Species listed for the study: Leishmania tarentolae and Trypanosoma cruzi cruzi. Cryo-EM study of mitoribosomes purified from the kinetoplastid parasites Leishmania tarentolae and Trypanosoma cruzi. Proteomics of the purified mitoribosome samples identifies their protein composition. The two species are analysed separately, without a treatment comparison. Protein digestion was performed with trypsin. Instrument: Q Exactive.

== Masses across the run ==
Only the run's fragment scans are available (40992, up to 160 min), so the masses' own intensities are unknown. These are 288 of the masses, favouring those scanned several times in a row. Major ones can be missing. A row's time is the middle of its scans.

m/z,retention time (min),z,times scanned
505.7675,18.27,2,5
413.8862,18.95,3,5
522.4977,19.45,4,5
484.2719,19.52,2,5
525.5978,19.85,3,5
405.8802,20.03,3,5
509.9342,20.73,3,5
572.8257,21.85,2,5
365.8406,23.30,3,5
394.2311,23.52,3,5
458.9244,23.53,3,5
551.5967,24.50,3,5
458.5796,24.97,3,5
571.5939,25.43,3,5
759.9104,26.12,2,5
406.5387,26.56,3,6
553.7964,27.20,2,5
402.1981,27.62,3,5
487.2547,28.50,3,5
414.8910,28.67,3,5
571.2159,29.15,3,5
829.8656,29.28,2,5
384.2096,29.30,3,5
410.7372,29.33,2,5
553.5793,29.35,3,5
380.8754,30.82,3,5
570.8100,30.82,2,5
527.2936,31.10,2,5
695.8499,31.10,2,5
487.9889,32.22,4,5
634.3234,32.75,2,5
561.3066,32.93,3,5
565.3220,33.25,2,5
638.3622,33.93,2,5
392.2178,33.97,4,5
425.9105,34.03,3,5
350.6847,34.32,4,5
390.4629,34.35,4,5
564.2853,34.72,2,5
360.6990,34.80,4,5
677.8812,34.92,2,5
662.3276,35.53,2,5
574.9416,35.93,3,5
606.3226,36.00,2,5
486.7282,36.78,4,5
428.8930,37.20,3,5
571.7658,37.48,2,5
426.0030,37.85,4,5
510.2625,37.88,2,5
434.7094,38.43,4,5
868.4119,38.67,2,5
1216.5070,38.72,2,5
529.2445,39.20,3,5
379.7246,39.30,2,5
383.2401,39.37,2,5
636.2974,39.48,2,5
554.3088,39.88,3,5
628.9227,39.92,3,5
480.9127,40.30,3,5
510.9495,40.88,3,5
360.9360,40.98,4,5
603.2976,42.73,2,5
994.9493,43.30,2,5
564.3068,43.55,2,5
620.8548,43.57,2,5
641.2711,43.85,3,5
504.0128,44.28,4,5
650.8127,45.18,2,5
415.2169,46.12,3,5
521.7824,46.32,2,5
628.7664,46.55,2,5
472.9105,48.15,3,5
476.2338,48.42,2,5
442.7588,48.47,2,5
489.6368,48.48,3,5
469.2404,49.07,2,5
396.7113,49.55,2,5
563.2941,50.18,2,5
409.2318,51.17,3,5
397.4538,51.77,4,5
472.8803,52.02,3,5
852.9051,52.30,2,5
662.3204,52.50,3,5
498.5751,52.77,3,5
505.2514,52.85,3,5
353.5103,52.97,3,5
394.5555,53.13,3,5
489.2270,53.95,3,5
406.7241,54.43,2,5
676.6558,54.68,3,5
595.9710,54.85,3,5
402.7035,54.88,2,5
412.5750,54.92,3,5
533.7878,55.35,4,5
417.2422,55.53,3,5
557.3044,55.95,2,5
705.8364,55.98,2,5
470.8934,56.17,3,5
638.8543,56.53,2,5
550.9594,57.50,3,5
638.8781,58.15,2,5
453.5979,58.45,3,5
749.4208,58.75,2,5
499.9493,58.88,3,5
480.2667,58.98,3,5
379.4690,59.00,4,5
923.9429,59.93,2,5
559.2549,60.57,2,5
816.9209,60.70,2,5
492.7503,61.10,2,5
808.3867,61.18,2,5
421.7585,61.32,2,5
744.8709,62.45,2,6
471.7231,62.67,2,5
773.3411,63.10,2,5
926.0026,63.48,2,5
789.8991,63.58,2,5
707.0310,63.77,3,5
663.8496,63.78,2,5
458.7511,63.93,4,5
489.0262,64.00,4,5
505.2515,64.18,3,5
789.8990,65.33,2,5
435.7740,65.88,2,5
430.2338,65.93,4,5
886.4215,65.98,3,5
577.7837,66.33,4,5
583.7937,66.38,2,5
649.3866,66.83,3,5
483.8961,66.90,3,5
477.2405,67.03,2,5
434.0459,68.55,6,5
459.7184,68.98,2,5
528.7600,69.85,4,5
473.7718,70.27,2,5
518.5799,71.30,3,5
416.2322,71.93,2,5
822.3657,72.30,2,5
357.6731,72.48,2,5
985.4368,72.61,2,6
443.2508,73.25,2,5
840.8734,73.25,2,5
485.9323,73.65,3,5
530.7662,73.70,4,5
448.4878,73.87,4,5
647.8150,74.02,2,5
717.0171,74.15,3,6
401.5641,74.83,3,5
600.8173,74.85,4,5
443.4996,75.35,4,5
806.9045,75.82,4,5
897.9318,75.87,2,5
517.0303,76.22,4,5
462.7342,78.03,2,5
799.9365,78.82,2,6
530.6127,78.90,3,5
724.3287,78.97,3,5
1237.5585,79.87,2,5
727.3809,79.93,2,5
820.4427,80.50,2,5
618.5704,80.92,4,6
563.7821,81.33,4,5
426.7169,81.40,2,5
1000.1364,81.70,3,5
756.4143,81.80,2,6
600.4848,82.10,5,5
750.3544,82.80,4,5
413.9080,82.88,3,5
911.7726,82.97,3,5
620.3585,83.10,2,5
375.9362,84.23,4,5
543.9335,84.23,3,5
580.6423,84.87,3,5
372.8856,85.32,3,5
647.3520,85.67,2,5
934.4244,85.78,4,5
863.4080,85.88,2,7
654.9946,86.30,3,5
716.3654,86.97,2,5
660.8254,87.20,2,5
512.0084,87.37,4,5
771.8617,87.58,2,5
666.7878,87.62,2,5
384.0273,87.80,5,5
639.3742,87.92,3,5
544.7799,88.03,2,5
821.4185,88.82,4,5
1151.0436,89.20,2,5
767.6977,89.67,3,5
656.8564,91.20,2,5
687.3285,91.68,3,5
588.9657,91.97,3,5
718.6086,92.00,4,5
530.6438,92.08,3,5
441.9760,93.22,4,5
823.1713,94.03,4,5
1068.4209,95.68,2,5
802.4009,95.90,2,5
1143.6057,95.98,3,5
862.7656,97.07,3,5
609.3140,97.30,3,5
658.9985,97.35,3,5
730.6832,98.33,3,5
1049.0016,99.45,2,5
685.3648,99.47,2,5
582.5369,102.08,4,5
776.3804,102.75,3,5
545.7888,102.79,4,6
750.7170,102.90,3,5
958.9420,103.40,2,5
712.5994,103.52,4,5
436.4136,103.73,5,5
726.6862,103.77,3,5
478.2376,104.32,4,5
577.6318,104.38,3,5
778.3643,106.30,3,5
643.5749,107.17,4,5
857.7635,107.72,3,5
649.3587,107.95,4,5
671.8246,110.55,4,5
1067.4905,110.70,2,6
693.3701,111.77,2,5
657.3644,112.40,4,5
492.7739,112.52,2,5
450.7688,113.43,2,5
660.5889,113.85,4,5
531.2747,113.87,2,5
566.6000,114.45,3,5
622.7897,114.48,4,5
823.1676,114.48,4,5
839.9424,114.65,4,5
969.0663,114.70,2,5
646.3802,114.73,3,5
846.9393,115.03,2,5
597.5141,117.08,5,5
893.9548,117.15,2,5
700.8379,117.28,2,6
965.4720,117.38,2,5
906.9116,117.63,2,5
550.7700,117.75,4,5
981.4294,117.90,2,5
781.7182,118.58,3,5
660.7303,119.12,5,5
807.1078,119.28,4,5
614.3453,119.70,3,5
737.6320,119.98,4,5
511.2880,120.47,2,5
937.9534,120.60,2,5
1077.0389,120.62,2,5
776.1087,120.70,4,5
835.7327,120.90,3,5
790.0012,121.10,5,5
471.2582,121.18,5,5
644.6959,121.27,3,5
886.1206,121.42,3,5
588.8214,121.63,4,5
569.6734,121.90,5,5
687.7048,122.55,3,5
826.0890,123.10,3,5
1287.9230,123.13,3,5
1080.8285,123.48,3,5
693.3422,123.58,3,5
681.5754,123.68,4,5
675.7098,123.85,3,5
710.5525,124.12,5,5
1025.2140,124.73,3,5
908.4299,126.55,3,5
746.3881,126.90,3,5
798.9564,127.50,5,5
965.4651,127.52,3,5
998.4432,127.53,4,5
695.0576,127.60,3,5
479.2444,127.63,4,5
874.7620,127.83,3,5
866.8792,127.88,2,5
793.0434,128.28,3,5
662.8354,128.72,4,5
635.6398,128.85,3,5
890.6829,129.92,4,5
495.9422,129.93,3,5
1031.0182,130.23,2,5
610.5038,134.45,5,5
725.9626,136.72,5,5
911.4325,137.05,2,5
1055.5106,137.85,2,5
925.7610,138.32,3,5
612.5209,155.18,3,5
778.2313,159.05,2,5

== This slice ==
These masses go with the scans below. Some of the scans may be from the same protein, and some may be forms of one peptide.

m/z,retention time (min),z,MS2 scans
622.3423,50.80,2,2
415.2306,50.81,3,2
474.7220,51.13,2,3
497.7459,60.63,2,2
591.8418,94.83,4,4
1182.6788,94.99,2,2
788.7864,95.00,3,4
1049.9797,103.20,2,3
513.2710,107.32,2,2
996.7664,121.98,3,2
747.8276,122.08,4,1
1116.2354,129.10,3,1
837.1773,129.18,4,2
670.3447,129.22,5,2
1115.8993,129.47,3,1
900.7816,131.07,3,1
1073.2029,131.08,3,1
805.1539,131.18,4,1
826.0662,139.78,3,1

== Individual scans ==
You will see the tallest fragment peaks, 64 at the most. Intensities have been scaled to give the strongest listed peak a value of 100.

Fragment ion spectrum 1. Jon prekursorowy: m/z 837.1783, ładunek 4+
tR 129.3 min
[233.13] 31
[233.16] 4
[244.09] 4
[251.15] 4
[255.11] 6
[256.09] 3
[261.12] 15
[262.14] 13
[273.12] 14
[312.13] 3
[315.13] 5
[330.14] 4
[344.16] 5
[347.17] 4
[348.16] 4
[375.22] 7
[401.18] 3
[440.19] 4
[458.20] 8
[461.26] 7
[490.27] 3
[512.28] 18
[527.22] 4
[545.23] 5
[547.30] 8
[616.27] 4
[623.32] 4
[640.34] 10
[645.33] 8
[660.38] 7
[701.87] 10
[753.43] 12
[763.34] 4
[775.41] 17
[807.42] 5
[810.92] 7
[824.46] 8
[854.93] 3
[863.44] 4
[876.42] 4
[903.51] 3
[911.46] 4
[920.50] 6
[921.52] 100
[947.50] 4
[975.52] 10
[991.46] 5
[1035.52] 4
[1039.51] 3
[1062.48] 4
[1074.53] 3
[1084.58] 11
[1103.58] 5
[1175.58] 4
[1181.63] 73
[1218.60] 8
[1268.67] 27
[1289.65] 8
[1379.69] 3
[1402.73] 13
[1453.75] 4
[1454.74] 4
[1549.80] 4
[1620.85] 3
Peaks accounted for: 262.14 is y2 +DK, 375.22 is y3 +I, 512.28 is y4 +H, 640.34 is y5 +Q, 753.43 is y6 +L, 824.46 is y7 +A, 921.52 is y8 +P, 461.26 is y8++, 1084.58 is y9 +Y, 1181.63 is y10 +P, 1268.67 is y11 +S, 1453.75 is y13 +GQ, 863.44 is y17++, 490.27 is b4, 775.41 is b6 +RE, 975.52 is b8 +SI, 1103.58 is b9 +Q, 1218.60 is b10 +D, 1289.65 is b11 +A, 645.33 is b11++, 1402.73 is b12 +L, 701.87 is b12++, 1549.80 is b13 +F, 1620.85 is b14 +A, 810.92 is b14++, 911.46 is b17++ +SGG, 1039.51 is b20++ +AGQ, 623.32 is y5-NH3, 903.51 is y8-H2O, 1379.69 is y12-NH3, 854.93 is y17-NH3++, 1074.53 is b21-NH3++, 233.13 is internal PY-CO, 244.09 is internal QD, 251.15 is internal HI, 255.11 is internal GQS-H2O, 261.12 is internal PY, 273.12 is internal GQS, 315.13 is internal QDA, 344.16 is internal AGQS, 348.16 is internal SPY, 401.18 is internal DRE, 547.30 is internal PALQH, 660.38 is internal PALQHI, 1454.74 is y13 M+1
Likeliest peptide: KVFDRESIQDALFASGGAGQSPYPALQHIDK
Assignment confidence: 0.99
Protein: Uncharacterized protein (LtaPh_1015100, A0A640KAA9)

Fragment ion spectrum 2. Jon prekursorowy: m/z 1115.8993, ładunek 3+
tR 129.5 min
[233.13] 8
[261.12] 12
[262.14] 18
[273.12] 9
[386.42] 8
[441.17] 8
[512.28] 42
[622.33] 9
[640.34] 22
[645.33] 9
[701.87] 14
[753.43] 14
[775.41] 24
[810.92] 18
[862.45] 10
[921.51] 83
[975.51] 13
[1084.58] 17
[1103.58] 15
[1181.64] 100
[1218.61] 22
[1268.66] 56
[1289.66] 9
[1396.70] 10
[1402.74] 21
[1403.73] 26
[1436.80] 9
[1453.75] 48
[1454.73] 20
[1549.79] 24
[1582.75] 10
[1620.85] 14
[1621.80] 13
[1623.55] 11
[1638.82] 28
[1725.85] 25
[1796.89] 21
Same neutral mass as scan 1, at another charge and at about the same time. Recurring here: that scan's y4, y5, y6, y8, y9, y10, y11 and y13.
Peaks accounted for: 262.14 is y2 +DK, 512.28 is y4 +HI, 640.34 is y5 +Q, 753.43 is y6 +L, 921.51 is y8 +PA, 1084.58 is y9 +Y, 1181.64 is y10 +P, 1268.66 is y11 +S, 1396.70 is y12 +Q, 1453.75 is y13 +G, 1638.82 is y16 +GGA, 1725.85 is y17 +S, 1796.89 is y18 +A, 775.41 is b6, 862.45 is b7 +S, 975.51 is b8 +I, 1103.58 is b9 +Q, 1218.61 is b10 +D, 1289.66 is b11 +A, 645.33 is b11++, 1402.74 is b12 +L, 701.87 is b12++, 1549.79 is b13 +F, 1620.85 is b14 +A, 810.92 is b14++, 622.33 is y5-H2O, 1621.80 is y16-NH3, 233.13 is internal PY-CO, 261.12 is internal PY, 273.12 is internal GQS
Likeliest peptide: KVFDRESIQDALFASGGAGQSPYPALQHIDK
Assignment confidence: 0.99
Protein: Uncharacterized protein (LtaPh_1015100, A0A640KAA9)

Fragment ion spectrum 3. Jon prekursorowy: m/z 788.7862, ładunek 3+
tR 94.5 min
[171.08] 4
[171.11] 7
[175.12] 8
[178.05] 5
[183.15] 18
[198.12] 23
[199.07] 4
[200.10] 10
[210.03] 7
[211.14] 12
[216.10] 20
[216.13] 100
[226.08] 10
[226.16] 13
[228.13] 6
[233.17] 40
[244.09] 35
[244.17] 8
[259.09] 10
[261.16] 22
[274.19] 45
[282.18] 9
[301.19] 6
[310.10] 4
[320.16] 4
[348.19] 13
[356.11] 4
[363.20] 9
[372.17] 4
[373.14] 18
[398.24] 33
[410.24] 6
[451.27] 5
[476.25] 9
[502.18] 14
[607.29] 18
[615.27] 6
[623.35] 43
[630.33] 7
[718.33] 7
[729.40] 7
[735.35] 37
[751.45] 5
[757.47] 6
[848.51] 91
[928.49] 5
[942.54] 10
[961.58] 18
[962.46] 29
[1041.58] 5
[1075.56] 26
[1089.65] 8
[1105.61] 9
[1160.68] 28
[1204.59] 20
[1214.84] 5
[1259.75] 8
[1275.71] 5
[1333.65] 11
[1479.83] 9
Peaks accounted for: 244.17 is y2 +PK, 301.19 is y3 +G, 398.24 is y4 +P, 623.35 is y6 +PQ, 751.45 is y7 +K, 848.51 is y8 +P, 961.58 is y9 +L, 1089.65 is y10 +Q, 1160.68 is y11 +A, 1259.75 is y12 +V, 1479.83 is y14 +GY, 261.16 is b2 +LF, 348.19 is b3 +S, 757.47 is b7, 942.54 is b9 +QG, 1105.61 is b10 +Y, 1275.71 is b12 +VA, 226.16 is y2-H2O, 233.17 is a2, 282.18 is internal PIA, 320.16 is internal GYV, 363.20 is internal FSK, 410.24 is internal PIAQ, 451.27 is internal PKPQ, 630.33 is internal PIAQGY
Likeliest peptide: LFSKPIAQGYVAQLPKPQPGPK
Assignment confidence: 0.99
Protein: Uncharacterized protein (LtaPh_2207100, A0A640KHK3)
Probably mixed in: NEEELNIQMSDVR (2+, m/z 788.87): 175.12 is y1, 244.09 is b2, 274.19 is y2, 373.14 is b3, 476.25 is y4, 502.18 is b4, 607.29 is y5, 615.27 is b5, 735.35 is y6, 1075.56 is y9, 1204.59 is y10, 1333.65 is y11

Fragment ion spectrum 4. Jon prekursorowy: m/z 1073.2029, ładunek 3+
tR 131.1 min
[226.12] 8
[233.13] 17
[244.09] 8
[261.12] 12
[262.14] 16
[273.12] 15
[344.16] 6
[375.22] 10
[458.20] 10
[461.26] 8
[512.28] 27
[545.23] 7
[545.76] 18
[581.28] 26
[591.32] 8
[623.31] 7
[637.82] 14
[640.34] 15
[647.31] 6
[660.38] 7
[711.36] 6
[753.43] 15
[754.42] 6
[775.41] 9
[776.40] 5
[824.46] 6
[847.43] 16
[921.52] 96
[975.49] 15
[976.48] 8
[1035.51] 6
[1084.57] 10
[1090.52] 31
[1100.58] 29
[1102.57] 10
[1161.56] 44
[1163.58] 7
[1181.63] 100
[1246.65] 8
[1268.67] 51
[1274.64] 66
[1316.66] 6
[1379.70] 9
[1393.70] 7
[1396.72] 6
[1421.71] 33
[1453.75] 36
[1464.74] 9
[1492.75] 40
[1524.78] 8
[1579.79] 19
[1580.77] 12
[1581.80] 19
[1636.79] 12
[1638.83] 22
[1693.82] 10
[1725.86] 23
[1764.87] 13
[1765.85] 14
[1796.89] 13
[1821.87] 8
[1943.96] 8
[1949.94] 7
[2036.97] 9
Relative to scan 2, this peptide measures about 128.09 Da lighter. The peaks in common include scan 2's y9, y10, y11, y12, y13, y16, y17 and y18. Moved by the same mass: that scan's b6 to 647.31 (b5 here), b8 to 847.43 (b7 here), b9 to 975.49 (b8 here), b10 to 1090.52 (b9 here), b11 to 1161.56 (b10 here).
Peaks accounted for: 262.14 is y2 +DK, 375.22 is y3 +I, 512.28 is y4 +H, 640.34 is y5 +Q, 753.43 is y6 +L, 824.46 is y7 +A, 921.52 is y8 +P, 461.26 is y8++, 1084.57 is y9 +Y, 1181.63 is y10 +P, 591.32 is y10++, 1268.67 is y11 +S, 1396.72 is y12 +Q, 1453.75 is y13 +G, 1524.78 is y14 +A, 1581.80 is y15 +G, 1638.83 is y16 +G, 1725.86 is y17 +S, 1796.89 is y18 +A, 1943.96 is y19 +F, 647.31 is b5, 847.43 is b7 +SI, 975.49 is b8 +Q, 1090.52 is b9 +D, 545.76 is b9++, 1161.56 is b10 +A, 581.28 is b10++, 1274.64 is b11 +L, 637.82 is b11++, 1421.71 is b12 +F, 711.36 is b12++, 1492.75 is b13 +A, 1579.79 is b14 +S, 1636.79 is b15 +G, 1693.82 is b16 +G, 1764.87 is b17 +A, 1821.87 is b18 +G, 1949.94 is b19 +Q, 2036.97 is b20 +S, 623.31 is y5-NH3, 1379.70 is y12-NH3, 1246.65 is a11, 1464.74 is a13, 233.13 is internal PY-CO, 244.09 is internal QD, 261.12 is internal PY, 273.12 is internal GQS, 344.16 is internal AGQS, 660.38 is internal PALQHI
Likeliest peptide: VFDRESIQDALFASGGAGQSPYPALQHIDK
Assignment confidence: 0.99
Protein: Uncharacterized protein (LtaPh_1015100, A0A640KAA9)

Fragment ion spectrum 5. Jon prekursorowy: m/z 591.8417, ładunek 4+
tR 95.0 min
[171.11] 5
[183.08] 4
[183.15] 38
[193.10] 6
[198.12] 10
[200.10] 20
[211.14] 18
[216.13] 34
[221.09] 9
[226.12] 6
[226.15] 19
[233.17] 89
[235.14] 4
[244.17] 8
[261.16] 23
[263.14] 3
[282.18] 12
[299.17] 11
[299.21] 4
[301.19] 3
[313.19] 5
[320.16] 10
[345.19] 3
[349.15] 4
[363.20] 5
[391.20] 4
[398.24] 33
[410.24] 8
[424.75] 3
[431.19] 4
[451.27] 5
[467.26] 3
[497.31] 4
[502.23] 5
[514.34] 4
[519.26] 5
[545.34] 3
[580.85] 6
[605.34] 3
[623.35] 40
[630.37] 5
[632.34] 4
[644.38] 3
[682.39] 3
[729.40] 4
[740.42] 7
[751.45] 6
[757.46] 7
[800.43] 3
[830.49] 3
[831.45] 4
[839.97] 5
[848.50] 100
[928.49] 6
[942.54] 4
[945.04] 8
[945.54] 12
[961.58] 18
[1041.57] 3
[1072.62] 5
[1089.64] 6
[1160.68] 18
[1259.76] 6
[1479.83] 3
Same neutral mass as scan 3, at another charge. The peaks in common include scan 3's y6, y7, y8, y9, y10, y11, y12 and y14.
Peaks accounted for: 244.17 is y2 +PK, 301.19 is y3 +G, 398.24 is y4 +P, 623.35 is y6 +PQ, 751.45 is y7 +K, 848.50 is y8 +P, 424.75 is y8++, 961.58 is y9 +L, 1089.64 is y10 +Q, 1160.68 is y11 +A, 580.85 is y11++, 1259.76 is y12 +V, 1479.83 is y14 +GY, 740.42 is y14++, 839.97 is y16++ +AQ, 945.04 is y18++ +PI, 261.16 is b2 +LF, 757.46 is b7, 942.54 is b9 +QG, 226.15 is y2-H2O, 1072.62 is y10-NH3, 831.45 is y16-NH3++, 233.17 is a2, 171.11 is internal VA, 183.15 is internal PI-CO, 193.10 is internal GY-CO, 198.12 is internal PQ-CO, 200.10 is internal AQ, 211.14 is internal PI, 216.13 is internal SK, 221.09 is internal GY, 226.12 is internal PQ, 235.14 is internal YV-CO, 263.14 is internal YV, 282.18 is internal PIA, 299.17 is internal VAQ, 313.19 is internal SKP, 320.16 is internal GYV, 345.19 is internal FSK-H2O, 349.15 is internal QGY, 363.20 is internal FSK, 391.20 is internal GYVA, 410.24 is internal PIAQ, 451.27 is internal PKPQ, 467.26 is internal PIAQG, 605.34 is internal PKPQPG, 945.54 is y18++ M+1
Likeliest peptide: LFSKPIAQGYVAQLPKPQPGPK
Assignment confidence: 0.99
Protein: Uncharacterized protein (LtaPh_2207100, A0A640KHK3)

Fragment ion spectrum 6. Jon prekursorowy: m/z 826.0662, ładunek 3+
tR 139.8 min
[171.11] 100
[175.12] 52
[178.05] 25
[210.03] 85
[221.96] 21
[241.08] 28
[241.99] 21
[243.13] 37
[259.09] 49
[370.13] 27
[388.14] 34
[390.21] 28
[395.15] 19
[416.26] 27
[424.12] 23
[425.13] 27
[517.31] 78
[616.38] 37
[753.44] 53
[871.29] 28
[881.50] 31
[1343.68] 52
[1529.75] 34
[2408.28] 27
Peaks accounted for: 175.12 is y1 +R, 416.26 is y3 +QL, 517.31 is y4 +T, 616.38 is y5 +V, 753.44 is y6 +H, 881.50 is y7 +Q, 1343.68 is y11, 1529.75 is y12 +W, 171.11 is b2 +AV, 241.08 is internal EE-H2O, 243.13 is internal EL, 259.09 is internal EE, 370.13 is internal EEE-H2O, 388.14 is internal EEE, 390.21 is internal LEF
Likeliest peptide: AVEEELEFWGEEFQHVTQLR
Assignment confidence: 0.90
Protein: Uncharacterized protein (LtaPh_2207100, A0A640KHK3)

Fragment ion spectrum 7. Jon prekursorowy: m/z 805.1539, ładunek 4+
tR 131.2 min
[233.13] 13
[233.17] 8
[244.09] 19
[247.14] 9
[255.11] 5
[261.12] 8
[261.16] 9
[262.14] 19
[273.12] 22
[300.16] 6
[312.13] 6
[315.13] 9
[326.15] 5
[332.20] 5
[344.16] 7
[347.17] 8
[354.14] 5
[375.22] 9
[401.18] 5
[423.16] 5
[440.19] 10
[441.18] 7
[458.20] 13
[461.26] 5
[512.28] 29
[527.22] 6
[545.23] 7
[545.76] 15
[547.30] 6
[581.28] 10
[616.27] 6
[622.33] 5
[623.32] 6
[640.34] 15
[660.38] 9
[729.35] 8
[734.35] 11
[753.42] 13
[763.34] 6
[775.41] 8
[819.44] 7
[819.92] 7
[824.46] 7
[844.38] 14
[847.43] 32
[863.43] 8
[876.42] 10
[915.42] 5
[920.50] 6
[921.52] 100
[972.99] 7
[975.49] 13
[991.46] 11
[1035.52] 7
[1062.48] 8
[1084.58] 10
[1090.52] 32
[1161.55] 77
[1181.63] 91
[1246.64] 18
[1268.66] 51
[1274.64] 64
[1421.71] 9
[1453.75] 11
The same neutral mass as scan 4, in a different charge state and at about the same time. The peaks in common include scan 4's y6, y7, y8, y8++, y9, y10, y11 and y13.
Peaks accounted for: 262.14 is y2 +DK, 375.22 is y3 +I, 512.28 is y4 +H, 640.34 is y5 +Q, 753.42 is y6 +L, 824.46 is y7 +A, 921.52 is y8 +P, 461.26 is y8++, 1084.58 is y9 +Y, 1181.63 is y10 +P, 1268.66 is y11 +S, 1453.75 is y13 +GQ, 819.92 is y16++ +GGA, 863.43 is y17++ +S, 247.14 is b2 +VF, 734.35 is b6, 847.43 is b7 +I, 975.49 is b8 +Q, 1090.52 is b9 +D, 545.76 is b9++, 1161.55 is b10 +A, 581.28 is b10++, 1274.64 is b11 +L, 1421.71 is b12 +F, 622.33 is y5-H2O, 623.32 is y5-NH3, 344.16 is b3-H2O, 819.44 is a7, 1246.64 is a11, 233.13 is internal PY-CO, 233.17 is internal LF-CO, 244.09 is internal QD, 255.11 is internal GQS-H2O, 261.12 is internal PY, 261.16 is internal LF, 273.12 is internal GQS, 300.16 is internal DAL, 315.13 is internal QDA, 332.20 is internal ALF, 401.18 is internal DRE, 547.30 is internal PALQH, 660.38 is internal PALQHI
Likeliest peptide: VFDRESIQDALFASGGAGQSPYPALQHIDK
Assignment confidence: 0.99
Protein: Uncharacterized protein (LtaPh_1015100, A0A640KAA9)

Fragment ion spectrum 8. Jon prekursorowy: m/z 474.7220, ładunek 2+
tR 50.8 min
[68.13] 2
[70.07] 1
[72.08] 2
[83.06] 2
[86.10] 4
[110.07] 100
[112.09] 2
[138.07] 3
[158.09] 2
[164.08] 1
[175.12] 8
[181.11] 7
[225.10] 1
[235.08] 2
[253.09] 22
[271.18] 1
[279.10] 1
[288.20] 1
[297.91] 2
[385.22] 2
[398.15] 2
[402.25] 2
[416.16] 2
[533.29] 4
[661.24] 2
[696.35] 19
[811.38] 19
Peaks accounted for: 175.12 is y1 +R, 288.20 is y2 +I, 402.25 is y3 +N, 533.29 is y4 +M, 696.35 is y5 +Y, 811.38 is y6 +D, 253.09 is b2 +HD, 416.16 is b3 +Y, 661.24 is b5 +MN, 158.09 is y1-NH3, 271.18 is y2-NH3, 385.22 is y3-NH3, 235.08 is b2-H2O, 398.15 is b3-H2O, 225.10 is a2, 279.10 is internal DY, 86.10 is immonium L/I, 110.07 is immonium H, 112.09 is immonium R-NH3
Likeliest peptide: HDYMNIR
Assignment confidence: 0.99
Protein: Uncharacterized protein (LtaPh_1015100, A0A640KAA9)

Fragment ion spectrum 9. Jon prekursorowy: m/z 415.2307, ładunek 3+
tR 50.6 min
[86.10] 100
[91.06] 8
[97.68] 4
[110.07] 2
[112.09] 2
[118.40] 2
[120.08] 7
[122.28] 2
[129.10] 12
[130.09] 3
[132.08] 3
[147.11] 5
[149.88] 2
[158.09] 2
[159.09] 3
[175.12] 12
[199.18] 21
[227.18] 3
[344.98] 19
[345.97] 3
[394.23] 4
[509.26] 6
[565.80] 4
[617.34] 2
Peaks accounted for: 175.12 is y1 +R, 394.23 is y6++, 509.26 is y8++ +DD, 565.80 is y9++ +L, 227.18 is b2 +LL, 158.09 is y1-NH3, 199.18 is a2, 86.10 is immonium L/I, 112.09 is immonium R-NH3
Likeliest peptide: LLDDTRNIQR
Assignment confidence: 0.90
Protein: Uncharacterized protein (LtaPh_2207100, A0A640KHK3)

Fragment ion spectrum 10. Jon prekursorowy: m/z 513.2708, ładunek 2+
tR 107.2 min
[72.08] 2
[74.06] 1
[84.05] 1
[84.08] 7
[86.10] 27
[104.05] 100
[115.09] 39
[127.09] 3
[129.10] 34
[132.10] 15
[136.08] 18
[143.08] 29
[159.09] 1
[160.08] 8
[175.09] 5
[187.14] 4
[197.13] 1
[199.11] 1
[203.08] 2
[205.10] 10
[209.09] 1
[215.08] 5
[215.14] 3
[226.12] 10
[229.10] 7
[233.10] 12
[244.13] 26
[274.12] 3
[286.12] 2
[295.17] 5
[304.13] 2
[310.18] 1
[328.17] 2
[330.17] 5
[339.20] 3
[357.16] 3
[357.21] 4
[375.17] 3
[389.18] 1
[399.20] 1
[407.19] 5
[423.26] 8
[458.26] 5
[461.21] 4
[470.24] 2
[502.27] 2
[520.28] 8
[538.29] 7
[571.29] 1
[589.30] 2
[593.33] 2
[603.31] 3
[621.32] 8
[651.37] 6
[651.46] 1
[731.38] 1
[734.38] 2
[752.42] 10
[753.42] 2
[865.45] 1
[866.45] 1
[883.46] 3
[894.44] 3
Peaks accounted for: 132.10 is y1 +L, 295.17 is y2 +Y, 423.26 is y3 +K, 538.29 is y4 +D, 651.37 is y5 +L, 752.42 is y6 +T, 883.46 is y7 +M, 143.08 is b2 +AA, 274.12 is b3 +M, 375.17 is b4 +T, 731.38 is b7 +LDK, 894.44 is b8 +Y, 520.28 is y4-H2O, 865.45 is y7-H2O, 357.16 is b4-H2O, 470.24 is b5-H2O, 115.09 is a2, 866.45 is a8, 175.09 is internal AM-CO, 187.14 is internal TL-CO, 197.13 is internal TL-H2O, 203.08 is internal AM, 205.10 is internal MT-CO, 215.08 is internal MT-H2O, 215.14 is internal TL, 233.10 is internal MT, 244.13 is internal DK, 286.12 is internal AMT-H2O, 304.13 is internal AMT, 330.17 is internal TLD, 357.21 is internal LDK, 407.19 is internal DKY, 458.26 is internal TLDK, 461.21 is internal MTLD, 74.06 is immonium T, 84.08 is immonium K-NH3, 86.10 is immonium L/I, 104.05 is immonium M, 136.08 is immonium Y
Likeliest peptide: AAMTLDKYL
Assignment confidence: 0.99
Protein: Uncharacterized protein (LtaPh_1015100, A0A640KAA9)

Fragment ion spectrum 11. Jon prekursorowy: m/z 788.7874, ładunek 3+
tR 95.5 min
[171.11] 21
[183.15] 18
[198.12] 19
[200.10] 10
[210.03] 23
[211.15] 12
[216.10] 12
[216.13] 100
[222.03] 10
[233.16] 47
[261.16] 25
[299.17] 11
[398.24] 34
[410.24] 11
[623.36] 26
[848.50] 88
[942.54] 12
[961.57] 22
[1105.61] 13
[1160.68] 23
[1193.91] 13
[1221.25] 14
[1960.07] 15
Same neutral mass as scan 5, at another charge. Shared peaks include scan 5's b2, b9, y4, y6, y8, y9 and y11.
Peaks accounted for: 398.24 is y4, 623.36 is y6 +PQ, 848.50 is y8 +PK, 961.57 is y9 +L, 1160.68 is y11 +AQ, 261.16 is b2 +LF, 942.54 is b9, 1105.61 is b10 +Y, 233.16 is a2, 171.11 is internal VA, 183.15 is internal PI-CO, 198.12 is internal SK-H2O, 200.10 is internal AQ, 211.15 is internal PI, 216.13 is internal SK, 299.17 is internal VAQ
Likeliest peptide: LFSKPIAQGYVAQLPKPQPGPK
Assignment confidence: 0.90
Protein: Uncharacterized protein (LtaPh_2207100, A0A640KHK3)

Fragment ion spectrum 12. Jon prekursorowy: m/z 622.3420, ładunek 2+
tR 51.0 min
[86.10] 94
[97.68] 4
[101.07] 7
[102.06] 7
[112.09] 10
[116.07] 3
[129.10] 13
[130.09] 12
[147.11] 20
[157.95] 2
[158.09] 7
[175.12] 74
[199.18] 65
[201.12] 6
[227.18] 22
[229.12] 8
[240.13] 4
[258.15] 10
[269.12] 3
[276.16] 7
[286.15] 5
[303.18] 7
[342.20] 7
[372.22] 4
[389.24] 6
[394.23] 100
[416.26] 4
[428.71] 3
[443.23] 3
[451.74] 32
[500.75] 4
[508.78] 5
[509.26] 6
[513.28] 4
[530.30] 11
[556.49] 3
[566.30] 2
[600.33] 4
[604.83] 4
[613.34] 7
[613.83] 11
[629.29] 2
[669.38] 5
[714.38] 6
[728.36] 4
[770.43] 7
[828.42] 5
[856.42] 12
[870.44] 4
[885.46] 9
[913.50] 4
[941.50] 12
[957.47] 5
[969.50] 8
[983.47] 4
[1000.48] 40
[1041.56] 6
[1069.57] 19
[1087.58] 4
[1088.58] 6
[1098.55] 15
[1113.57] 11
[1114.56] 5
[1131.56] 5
The same neutral mass as scan 9, in a different charge state and at about the same time. Recurring here: scan 9's b2, y1, y6++ and y8++.
Peaks accounted for: 175.12 is y1 +R, 303.18 is y2 +Q, 416.26 is y3 +I, 530.30 is y4 +N, 394.23 is y6++ +TR, 451.74 is y7++ +D, 509.26 is y8++ +D, 227.18 is b2 +LL, 342.20 is b3 +D, 714.38 is b6 +DTR, 828.42 is b7 +N, 941.50 is b8 +I, 1069.57 is b9 +Q, 158.09 is y1-NH3, 286.15 is y2-NH3, 513.28 is y4-NH3, 669.38 is y5-NH3, 770.43 is y6-NH3, 885.46 is y7-NH3, 443.23 is y7-NH3++, 1000.48 is y8-NH3, 500.75 is y8-NH3++, 1113.57 is y9-NH3, 199.18 is a2, 1041.56 is a9, 613.34 is precursor-H2O++, 613.83 is precursor-NH3++, 201.12 is internal LD-CO, 229.12 is internal LD, 86.10 is immonium L/I, 101.07 is immonium Q, 112.09 is immonium R-NH3
Likeliest peptide: LLDDTRNIQR
Assignment confidence: 0.99
Protein: Uncharacterized protein (LtaPh_2207100, A0A640KHK3)

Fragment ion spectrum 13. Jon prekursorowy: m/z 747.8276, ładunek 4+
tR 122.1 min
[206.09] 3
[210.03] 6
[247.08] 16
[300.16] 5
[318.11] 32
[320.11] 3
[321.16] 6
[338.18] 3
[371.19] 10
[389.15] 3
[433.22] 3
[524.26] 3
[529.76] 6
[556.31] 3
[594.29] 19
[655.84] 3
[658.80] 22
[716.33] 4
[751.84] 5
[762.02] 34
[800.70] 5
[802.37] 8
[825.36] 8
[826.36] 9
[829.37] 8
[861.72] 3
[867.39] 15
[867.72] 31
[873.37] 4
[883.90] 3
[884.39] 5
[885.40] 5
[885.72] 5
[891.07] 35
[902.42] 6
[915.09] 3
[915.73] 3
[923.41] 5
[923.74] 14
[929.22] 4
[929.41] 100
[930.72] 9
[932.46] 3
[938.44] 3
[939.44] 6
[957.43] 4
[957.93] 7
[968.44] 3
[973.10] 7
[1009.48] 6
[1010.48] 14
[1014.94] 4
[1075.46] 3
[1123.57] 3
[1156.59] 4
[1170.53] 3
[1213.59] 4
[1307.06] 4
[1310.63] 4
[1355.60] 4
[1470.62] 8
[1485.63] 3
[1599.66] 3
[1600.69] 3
Peaks accounted for: 338.18 is y2 +YR, 524.26 is y3 +W, 902.42 is y6 +YNT, 529.76 is y7++ +R, 594.29 is y8++ +E, 658.80 is y9++ +E, 716.33 is y10++ +D, 751.84 is y11++ +A, 802.37 is y12++ +T, 883.90 is y13++ +Y, 957.43 is y14++ +F, 1014.94 is y15++ +D, 762.02 is y17+++ +VR, 829.37 is y19+++ +SD, 867.39 is y20+++ +N, 891.07 is y21+++ +A, 929.41 is y22+++ +D, 973.10 is y23+++ +M, 318.11 is b3 +AMD, 389.15 is b4 +A, 1075.46 is b10, 321.16 is y2-NH3, 1170.53 is y8-NH3, 247.08 is internal MD, 867.72 is y20+++ M+1, 884.39 is y13++ M+1, 957.93 is y14++ M+1
Likeliest peptide: AMDANSDVRDFYTADEERYNTWYR
Assignment confidence: 0.99
Protein: Uncharacterized protein (LtaPh_2207100, A0A640KHK3)

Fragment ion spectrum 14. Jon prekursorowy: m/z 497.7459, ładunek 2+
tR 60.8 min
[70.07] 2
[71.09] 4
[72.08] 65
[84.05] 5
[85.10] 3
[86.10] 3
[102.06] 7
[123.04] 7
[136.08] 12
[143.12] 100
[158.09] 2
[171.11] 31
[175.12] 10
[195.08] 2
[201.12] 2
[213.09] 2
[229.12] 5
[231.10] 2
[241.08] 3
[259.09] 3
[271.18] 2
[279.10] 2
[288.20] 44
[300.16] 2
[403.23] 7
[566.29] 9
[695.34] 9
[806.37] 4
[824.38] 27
Peaks accounted for: 175.12 is y1 +R, 288.20 is y2 +L, 403.23 is y3 +D, 566.29 is y4 +Y, 695.34 is y5 +E, 824.38 is y6 +E, 171.11 is b2 +AV, 300.16 is b3 +E, 158.09 is y1-NH3, 271.18 is y2-NH3, 806.37 is y6-H2O, 143.12 is a2, 201.12 is internal VE-CO, 229.12 is internal VE, 231.10 is internal EE-CO, 241.08 is internal EE-H2O, 259.09 is internal EE, 279.10 is internal YD, 72.08 is immonium V, 84.05 is immonium E-H2O, 86.10 is immonium L/I, 102.06 is immonium E, 136.08 is immonium Y
Likeliest peptide: AVEEYDLR
Assignment confidence: 0.99
Protein: Uncharacterized protein (LtaPh_2207100, A0A640KHK3)

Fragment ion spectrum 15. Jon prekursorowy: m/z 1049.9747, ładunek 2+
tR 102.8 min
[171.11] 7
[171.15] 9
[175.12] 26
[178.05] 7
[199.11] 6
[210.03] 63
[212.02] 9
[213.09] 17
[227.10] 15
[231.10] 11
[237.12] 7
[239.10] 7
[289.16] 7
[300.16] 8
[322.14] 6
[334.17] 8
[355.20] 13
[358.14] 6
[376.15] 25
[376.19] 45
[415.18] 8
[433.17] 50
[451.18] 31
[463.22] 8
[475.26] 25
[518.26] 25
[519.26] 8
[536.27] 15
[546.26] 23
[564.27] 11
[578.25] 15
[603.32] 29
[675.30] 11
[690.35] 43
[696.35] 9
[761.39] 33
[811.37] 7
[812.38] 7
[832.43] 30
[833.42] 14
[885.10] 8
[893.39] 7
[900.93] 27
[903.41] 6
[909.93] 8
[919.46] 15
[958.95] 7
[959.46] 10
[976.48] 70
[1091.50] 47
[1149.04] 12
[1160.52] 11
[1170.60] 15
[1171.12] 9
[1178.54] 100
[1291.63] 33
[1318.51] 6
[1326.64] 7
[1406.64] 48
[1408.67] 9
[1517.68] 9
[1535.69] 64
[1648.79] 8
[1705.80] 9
Peaks accounted for: 175.12 is y1 +R, 289.16 is y2 +N, 376.19 is y3 +S, 475.26 is y4 +V, 603.32 is y6 +GA, 690.35 is y7 +S, 761.39 is y8 +A, 832.43 is y9 +A, 919.46 is y10 +S, 976.48 is y11 +G, 1091.50 is y12 +D, 546.26 is y12++, 1178.54 is y13 +S, 1291.63 is y14 +L, 1406.64 is y15 +D, 1535.69 is y16 +E, 1648.79 is y17 +I, 1705.80 is y18 +G, 231.10 is b2 +ET, 451.18 is b4 +YG, 564.27 is b5 +I, 959.46 is y11-NH3, 1160.52 is y13-H2O, 1517.68 is y16-H2O, 213.09 is b2-H2O, 376.15 is b3-H2O, 433.17 is b4-H2O, 675.30 is b6-H2O, 903.41 is b8-H2O, 536.27 is a5, 171.11 is internal GI, 300.16 is internal GIE, 322.14 is internal TYG, 334.17 is internal YGI, 415.18 is internal GIED, 463.22 is internal YGIE
Likeliest peptide: ETYGIEDLSDGSAASGAVSNR
Assignment confidence: 0.90
Protein: Uncharacterized protein (LtaPh_2207100, A0A640KHK3)

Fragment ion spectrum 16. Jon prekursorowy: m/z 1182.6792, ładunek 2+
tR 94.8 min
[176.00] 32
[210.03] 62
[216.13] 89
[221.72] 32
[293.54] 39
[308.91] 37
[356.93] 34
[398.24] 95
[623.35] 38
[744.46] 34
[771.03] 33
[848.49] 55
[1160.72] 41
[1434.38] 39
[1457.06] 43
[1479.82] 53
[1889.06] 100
The same neutral mass as scan 11, at another charge. The peaks in common include scan 11's y4, y6 and y8.
Peaks accounted for: 398.24 is y4, 623.35 is y6 +PQ, 848.49 is y8 +PK, 1479.82 is y14, 1889.06 is y18
Likeliest peptide: LFSKPIAQGYVAQLPKPQPGPK
Assignment confidence: 0.60
Protein: Uncharacterized protein (LtaPh_2207100, A0A640KHK3), if the peptide is right

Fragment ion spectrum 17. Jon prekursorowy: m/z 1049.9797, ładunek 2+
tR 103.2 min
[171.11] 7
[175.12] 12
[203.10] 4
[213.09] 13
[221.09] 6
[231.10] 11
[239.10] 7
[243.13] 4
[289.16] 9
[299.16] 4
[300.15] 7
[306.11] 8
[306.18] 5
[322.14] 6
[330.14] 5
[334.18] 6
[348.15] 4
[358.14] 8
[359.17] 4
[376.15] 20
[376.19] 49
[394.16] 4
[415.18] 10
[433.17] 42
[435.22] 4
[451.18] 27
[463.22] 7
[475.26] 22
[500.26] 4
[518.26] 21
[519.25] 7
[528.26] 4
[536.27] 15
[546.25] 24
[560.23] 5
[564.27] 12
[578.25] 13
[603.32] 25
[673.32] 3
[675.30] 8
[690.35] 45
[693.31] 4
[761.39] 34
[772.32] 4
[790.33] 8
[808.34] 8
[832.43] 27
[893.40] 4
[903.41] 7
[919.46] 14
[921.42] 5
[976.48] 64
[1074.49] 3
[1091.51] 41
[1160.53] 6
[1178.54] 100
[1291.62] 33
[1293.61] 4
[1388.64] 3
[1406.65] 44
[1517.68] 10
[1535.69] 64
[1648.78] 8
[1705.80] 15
The same precursor as scan 15 and at about the same time. Shared peaks include scan 15's y11, y12, y13, y14, y15, y16, y17 and y18.
Peaks accounted for: 175.12 is y1 +R, 289.16 is y2 +N, 376.19 is y3 +S, 475.26 is y4 +V, 603.32 is y6 +GA, 690.35 is y7 +S, 761.39 is y8 +A, 832.43 is y9 +A, 919.46 is y10 +S, 976.48 is y11 +G, 1091.51 is y12 +D, 1178.54 is y13 +S, 1291.62 is y14 +L, 1406.65 is y15 +D, 1535.69 is y16 +E, 1648.78 is y17 +I, 1705.80 is y18 +G, 231.10 is b2 +ET, 394.16 is b3 +Y, 451.18 is b4 +G, 564.27 is b5 +I, 693.31 is b6 +E, 808.34 is b7 +D, 921.42 is b8 +L, 359.17 is y3-NH3, 1074.49 is y12-NH3, 1160.53 is y13-H2O, 1388.64 is y15-H2O, 1517.68 is y16-H2O, 213.09 is b2-H2O, 376.15 is b3-H2O, 433.17 is b4-H2O, 675.30 is b6-H2O, 790.33 is b7-H2O, 903.41 is b8-H2O, 203.10 is a2, 536.27 is a5, 171.11 is internal GI, 221.09 is internal YG, 243.13 is internal IE, 300.15 is internal GIE, 322.14 is internal TYG, 334.18 is internal YGI, 415.18 is internal GIED, 435.22 is internal TYGI, 463.22 is internal YGIE
Likeliest peptide: ETYGIEDLSDGSAASGAVSNR
Assignment confidence: 0.99
Protein: Uncharacterized protein (LtaPh_2207100, A0A640KHK3)

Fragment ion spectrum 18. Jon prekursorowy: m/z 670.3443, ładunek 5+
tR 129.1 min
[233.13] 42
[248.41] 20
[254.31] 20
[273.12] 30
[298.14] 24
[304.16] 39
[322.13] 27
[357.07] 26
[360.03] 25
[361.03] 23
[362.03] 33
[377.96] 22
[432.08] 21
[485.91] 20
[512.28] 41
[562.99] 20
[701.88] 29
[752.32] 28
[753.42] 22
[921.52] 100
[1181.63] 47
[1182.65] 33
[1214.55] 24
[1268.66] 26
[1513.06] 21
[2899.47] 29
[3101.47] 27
Peaks accounted for: 512.28 is y4, 753.42 is y6 +LQ, 921.52 is y8 +PA, 1181.63 is y10 +PY, 1268.66 is y11 +S, 701.88 is b12++, 3101.47 is y29-NH3, 273.12 is internal GQS
Likeliest peptide: KVFDRESIQDALFASGGAGQSPYPALQHIDK via the M+2 peak
Assignment confidence: 0.60
Protein: Uncharacterized protein (LtaPh_1015100, A0A640KAA9), if the peptide is right

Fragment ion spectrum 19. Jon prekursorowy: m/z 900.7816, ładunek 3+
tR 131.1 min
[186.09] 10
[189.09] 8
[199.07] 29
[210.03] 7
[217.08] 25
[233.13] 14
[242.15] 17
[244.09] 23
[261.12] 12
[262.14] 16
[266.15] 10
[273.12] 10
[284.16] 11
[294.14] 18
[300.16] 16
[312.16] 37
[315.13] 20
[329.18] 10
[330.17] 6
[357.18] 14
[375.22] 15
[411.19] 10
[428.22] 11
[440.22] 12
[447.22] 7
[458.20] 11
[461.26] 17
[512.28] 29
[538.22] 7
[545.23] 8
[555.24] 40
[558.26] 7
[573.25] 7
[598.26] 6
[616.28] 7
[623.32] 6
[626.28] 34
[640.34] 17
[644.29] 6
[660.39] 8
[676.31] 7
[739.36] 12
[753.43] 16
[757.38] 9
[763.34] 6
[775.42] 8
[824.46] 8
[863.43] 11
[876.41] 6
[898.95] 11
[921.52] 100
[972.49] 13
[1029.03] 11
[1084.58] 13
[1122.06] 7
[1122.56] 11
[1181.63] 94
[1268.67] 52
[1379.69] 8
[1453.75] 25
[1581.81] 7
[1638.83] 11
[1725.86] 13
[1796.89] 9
Against scan 7, this peptide measures about 517.26 Da lighter. The peaks in common include that scan's y7, y8, y8++, y9, y10, y11, y13 and y17++. Shifted by that mass: scan 7's b6 to 217.08 (b2 here), b7 to 330.17 (b3 here), b9 to 573.25 (b5 here), b10 to 644.29 (b6 here), b11 to 757.38 (b7 here).
Peaks accounted for: 262.14 is y2 +DK, 375.22 is y3 +I, 512.28 is y4 +H, 640.34 is y5 +Q, 753.43 is y6 +L, 824.46 is y7 +A, 921.52 is y8 +P, 461.26 is y8++, 1084.58 is y9 +Y, 1181.63 is y10 +P, 1268.67 is y11 +S, 1453.75 is y13 +GQ, 1581.81 is y15 +GA, 1638.83 is y16 +G, 1725.86 is y17 +S, 863.43 is y17++, 1796.89 is y18 +A, 898.95 is y18++, 972.49 is y19++ +F, 1029.03 is y20++ +L, 1122.06 is y22++ +DA, 217.08 is b2 +ES, 330.17 is b3 +I, 573.25 is b5 +QD, 644.29 is b6 +A, 757.38 is b7 +L, 623.32 is y5-NH3, 1379.69 is y12-NH3, 199.07 is b2-H2O, 312.16 is b3-H2O, 440.22 is b4-H2O, 555.24 is b5-H2O, 626.28 is b6-H2O, 739.36 is b7-H2O, 189.09 is a2, 186.09 is internal GQ, 233.13 is internal PY-CO, 242.15 is internal IQ, 244.09 is internal QD, 261.12 is internal PY, 273.12 is internal GQS, 300.16 is internal DAL, 315.13 is internal QDA, 329.18 is internal SIQ, 357.18 is internal IQD, 428.22 is internal IQDA, 447.22 is internal DALF, 660.39 is internal PALQHI, 1122.56 is y22++ M+1
Likeliest peptide: ESIQDALFASGGAGQSPYPALQHIDK
Assignment confidence: 0.99
Protein: Uncharacterized protein (LtaPh_1015100, A0A640KAA9)

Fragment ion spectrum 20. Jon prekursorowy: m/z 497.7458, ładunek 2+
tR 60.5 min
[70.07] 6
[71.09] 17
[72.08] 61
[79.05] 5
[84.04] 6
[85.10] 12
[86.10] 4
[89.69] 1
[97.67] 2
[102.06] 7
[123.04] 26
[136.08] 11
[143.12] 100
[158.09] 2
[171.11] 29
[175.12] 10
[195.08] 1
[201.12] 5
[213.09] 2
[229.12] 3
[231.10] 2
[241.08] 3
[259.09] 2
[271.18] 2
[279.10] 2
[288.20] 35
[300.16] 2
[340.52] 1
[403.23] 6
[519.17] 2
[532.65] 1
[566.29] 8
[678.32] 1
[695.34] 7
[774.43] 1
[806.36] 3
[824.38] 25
Same precursor as scan 14 and at about the same time. The peaks in common include that scan's b2, b3, y1, y2, y3, y4, y5 and y6.
Peaks accounted for: 175.12 is y1 +R, 288.20 is y2 +L, 403.23 is y3 +D, 566.29 is y4 +Y, 695.34 is y5 +E, 824.38 is y6 +E, 171.11 is b2 +AV, 300.16 is b3 +E, 158.09 is y1-NH3, 271.18 is y2-NH3, 806.36 is y6-H2O, 143.12 is a2, 201.12 is internal VE-CO, 229.12 is internal VE, 231.10 is internal EE-CO, 241.08 is internal EE-H2O, 259.09 is internal EE, 279.10 is internal YD, 72.08 is immonium V, 84.04 is immonium E-H2O, 86.10 is immonium L/I, 102.06 is immonium E, 136.08 is immonium Y
Likeliest peptide: AVEEYDLR
Assignment confidence: 0.99
Protein: Uncharacterized protein (LtaPh_2207100, A0A640KHK3)

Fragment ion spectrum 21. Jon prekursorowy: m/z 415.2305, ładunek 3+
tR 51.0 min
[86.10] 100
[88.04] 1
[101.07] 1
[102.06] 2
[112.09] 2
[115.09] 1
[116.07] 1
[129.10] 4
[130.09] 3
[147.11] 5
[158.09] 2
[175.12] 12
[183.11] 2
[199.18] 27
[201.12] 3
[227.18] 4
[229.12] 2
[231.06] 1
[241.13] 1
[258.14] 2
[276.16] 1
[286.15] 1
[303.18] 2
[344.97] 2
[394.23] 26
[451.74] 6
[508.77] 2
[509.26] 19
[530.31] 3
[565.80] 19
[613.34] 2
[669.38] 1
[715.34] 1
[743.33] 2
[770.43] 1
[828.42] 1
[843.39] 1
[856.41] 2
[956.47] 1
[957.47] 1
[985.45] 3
Same neutral mass as scan 12, in a different charge state and at about the same time. The peaks in common include that scan's b2, b7, y1, y2, y4, y6++, y7++ and y8++.
Peaks accounted for: 175.12 is y1 +R, 303.18 is y2 +Q, 530.31 is y4 +NI, 394.23 is y6++ +TR, 451.74 is y7++ +D, 509.26 is y8++ +D, 565.80 is y9++ +L, 227.18 is b2 +LL, 828.42 is b7, 158.09 is y1-NH3, 286.15 is y2-NH3, 669.38 is y5-NH3, 770.43 is y6-NH3, 199.18 is a2, 201.12 is internal LD-CO, 229.12 is internal LD, 231.06 is internal DD, 86.10 is immonium L/I, 88.04 is immonium D, 101.07 is immonium Q, 112.09 is immonium R-NH3
Likeliest peptide: LLDDTRNIQR
Assignment confidence: 0.99
Protein: Uncharacterized protein (LtaPh_2207100, A0A640KHK3)

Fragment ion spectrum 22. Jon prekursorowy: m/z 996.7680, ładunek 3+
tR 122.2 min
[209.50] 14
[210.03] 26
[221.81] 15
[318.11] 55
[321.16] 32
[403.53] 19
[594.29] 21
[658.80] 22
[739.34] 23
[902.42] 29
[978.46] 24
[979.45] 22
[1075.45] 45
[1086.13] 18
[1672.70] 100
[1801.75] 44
Same neutral mass as scan 13, at another charge and at about the same time. Shared peaks include scan 13's b3, b10, y6, y8++ and y9++.
Peaks accounted for: 739.34 is y5, 902.42 is y6 +Y, 594.29 is y8++ +ER, 658.80 is y9++ +E, 318.11 is b3 +AMD, 1075.45 is b10, 1672.70 is b15, 1801.75 is b16 +E, 321.16 is y2-NH3
Likeliest peptide: AMDANSDVRDFYTADEERYNTWYR
Assignment confidence: 0.90
Protein: Uncharacterized protein (LtaPh_2207100, A0A640KHK3)

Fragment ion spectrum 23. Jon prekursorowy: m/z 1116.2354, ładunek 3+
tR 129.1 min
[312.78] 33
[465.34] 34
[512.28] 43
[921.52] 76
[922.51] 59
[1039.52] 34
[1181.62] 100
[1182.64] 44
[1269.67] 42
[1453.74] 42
Peaks accounted for: 512.28 is y4, 921.52 is y8, 1181.62 is y10 +PY, 1453.74 is y13 +GQS, 1039.52 is b20++
Likeliest peptide: KVFDRESIQDALFASGGAGQSPYPALQHIDK via the M+1 peak
Assignment confidence: 0.60
Protein: Uncharacterized protein (LtaPh_1015100, A0A640KAA9), if the peptide is right

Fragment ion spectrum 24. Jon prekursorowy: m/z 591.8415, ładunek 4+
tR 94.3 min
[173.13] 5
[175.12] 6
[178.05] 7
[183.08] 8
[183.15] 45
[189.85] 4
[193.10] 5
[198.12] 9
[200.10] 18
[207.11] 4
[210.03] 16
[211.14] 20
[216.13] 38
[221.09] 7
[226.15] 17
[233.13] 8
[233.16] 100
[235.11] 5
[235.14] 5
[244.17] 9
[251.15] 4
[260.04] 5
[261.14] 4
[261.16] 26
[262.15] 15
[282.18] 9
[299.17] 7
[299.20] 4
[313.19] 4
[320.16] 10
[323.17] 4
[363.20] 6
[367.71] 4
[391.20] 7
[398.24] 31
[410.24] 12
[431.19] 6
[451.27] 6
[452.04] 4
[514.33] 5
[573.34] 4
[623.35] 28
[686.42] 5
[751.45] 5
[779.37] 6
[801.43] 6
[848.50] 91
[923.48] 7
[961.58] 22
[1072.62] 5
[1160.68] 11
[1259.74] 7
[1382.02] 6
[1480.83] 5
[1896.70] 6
The same neutral mass as scan 3, at another charge and at about the same time. The peaks in common include scan 3's y2, y4, y6, y7, y8, y9, y11 and y12.
Peaks accounted for: 244.17 is y2 +PK, 398.24 is y4 +PG, 623.35 is y6 +PQ, 751.45 is y7 +K, 848.50 is y8 +P, 961.58 is y9 +L, 1160.68 is y11 +AQ, 1259.74 is y12 +V, 261.16 is b2 +LF, 573.34 is b5 +SKP, 686.42 is b6 +I, 226.15 is y2-H2O, 367.71 is y7-NH3++, 1072.62 is y10-NH3, 233.16 is a2, 183.15 is internal PI-CO, 193.10 is internal GY-CO, 198.12 is internal SK-H2O, 200.10 is internal AQ, 207.11 is internal FS-CO, 211.14 is internal PI, 216.13 is internal SK, 221.09 is internal GY, 235.11 is internal FS, 282.18 is internal PIA, 299.17 is internal VAQ, 313.19 is internal SKP, 320.16 is internal GYV, 323.17 is internal PQP, 363.20 is internal FSK, 391.20 is internal GYVA, 410.24 is internal PIAQ, 451.27 is internal PKPQ
Likeliest peptide: LFSKPIAQGYVAQLPKPQPGPK
Assignment confidence: 0.99
Protein: Uncharacterized protein (LtaPh_2207100, A0A640KHK3)

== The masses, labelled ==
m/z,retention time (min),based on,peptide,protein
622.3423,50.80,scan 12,LLDDTRNIQR,Uncharacterized protein (A0A640KHK3)
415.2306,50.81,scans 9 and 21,LLDDTRNIQR,Uncharacterized protein (A0A640KHK3)
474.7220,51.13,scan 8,HDYMNIR,Uncharacterized protein (A0A640KAA9)
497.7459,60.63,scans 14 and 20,AVEEYDLR,Uncharacterized protein (A0A640KHK3)
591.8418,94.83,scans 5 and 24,LFSKPIAQGYVAQLPKPQPGPK,Uncharacterized protein (A0A640KHK3)
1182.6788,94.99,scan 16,LFSKPIAQGYVAQLPKPQPGPK (uncertain),"Uncharacterized protein (A0A640KHK3), if the peptide is right"
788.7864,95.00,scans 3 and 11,LFSKPIAQGYVAQLPKPQPGPK,Uncharacterized protein (A0A640KHK3)
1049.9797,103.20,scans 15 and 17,ETYGIEDLSDGSAASGAVSNR,Uncharacterized protein (A0A640KHK3)
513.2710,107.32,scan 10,AAMTLDKYL,Uncharacterized protein (A0A640KAA9)
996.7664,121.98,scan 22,AMDANSDVRDFYTADEERYNTWYR,Uncharacterized protein (A0A640KHK3)
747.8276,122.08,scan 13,AMDANSDVRDFYTADEERYNTWYR,Uncharacterized protein (A0A640KHK3)
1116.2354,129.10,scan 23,KVFDRESIQDALFASGGAGQSPYPALQHIDK via the M+1 peak (uncertain),"Uncharacterized protein (A0A640KAA9), if the peptide is right"
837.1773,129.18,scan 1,KVFDRESIQDALFASGGAGQSPYPALQHIDK,Uncharacterized protein (A0A640KAA9)
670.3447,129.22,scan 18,KVFDRESIQDALFASGGAGQSPYPALQHIDK via the M+2 peak (uncertain),"Uncharacterized protein (A0A640KAA9), if the peptide is right"
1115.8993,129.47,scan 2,KVFDRESIQDALFASGGAGQSPYPALQHIDK,Uncharacterized protein (A0A640KAA9)
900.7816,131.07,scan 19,ESIQDALFASGGAGQSPYPALQHIDK,Uncharacterized protein (A0A640KAA9)
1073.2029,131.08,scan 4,VFDRESIQDALFASGGAGQSPYPALQHIDK,Uncharacterized protein (A0A640KAA9)
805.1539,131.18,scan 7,VFDRESIQDALFASGGAGQSPYPALQHIDK,Uncharacterized protein (A0A640KAA9)
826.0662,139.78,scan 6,AVEEELEFWGEEFQHVTQLR,Uncharacterized protein (A0A640KHK3)

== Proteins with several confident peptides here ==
- Scans 1, 2, 4, 7, 8, 10 and 19: 5 peptides of Uncharacterized protein (LtaPh_1015100, A0A640KAA9). These scans cover residues 198-204 and 206-245 of its 245 residues. Scans 18 and 23 may belong here too.
- Scans 3, 5, 6, 9, 11, 12, 13, 14, 15, 17, 20, 21, 22 and 24: 6 peptides of Uncharacterized protein (LtaPh_2207100, A0A640KHK3). These scans cover residues 10-31 and 38-120 of its 120 residues. Scan 16 may belong here too.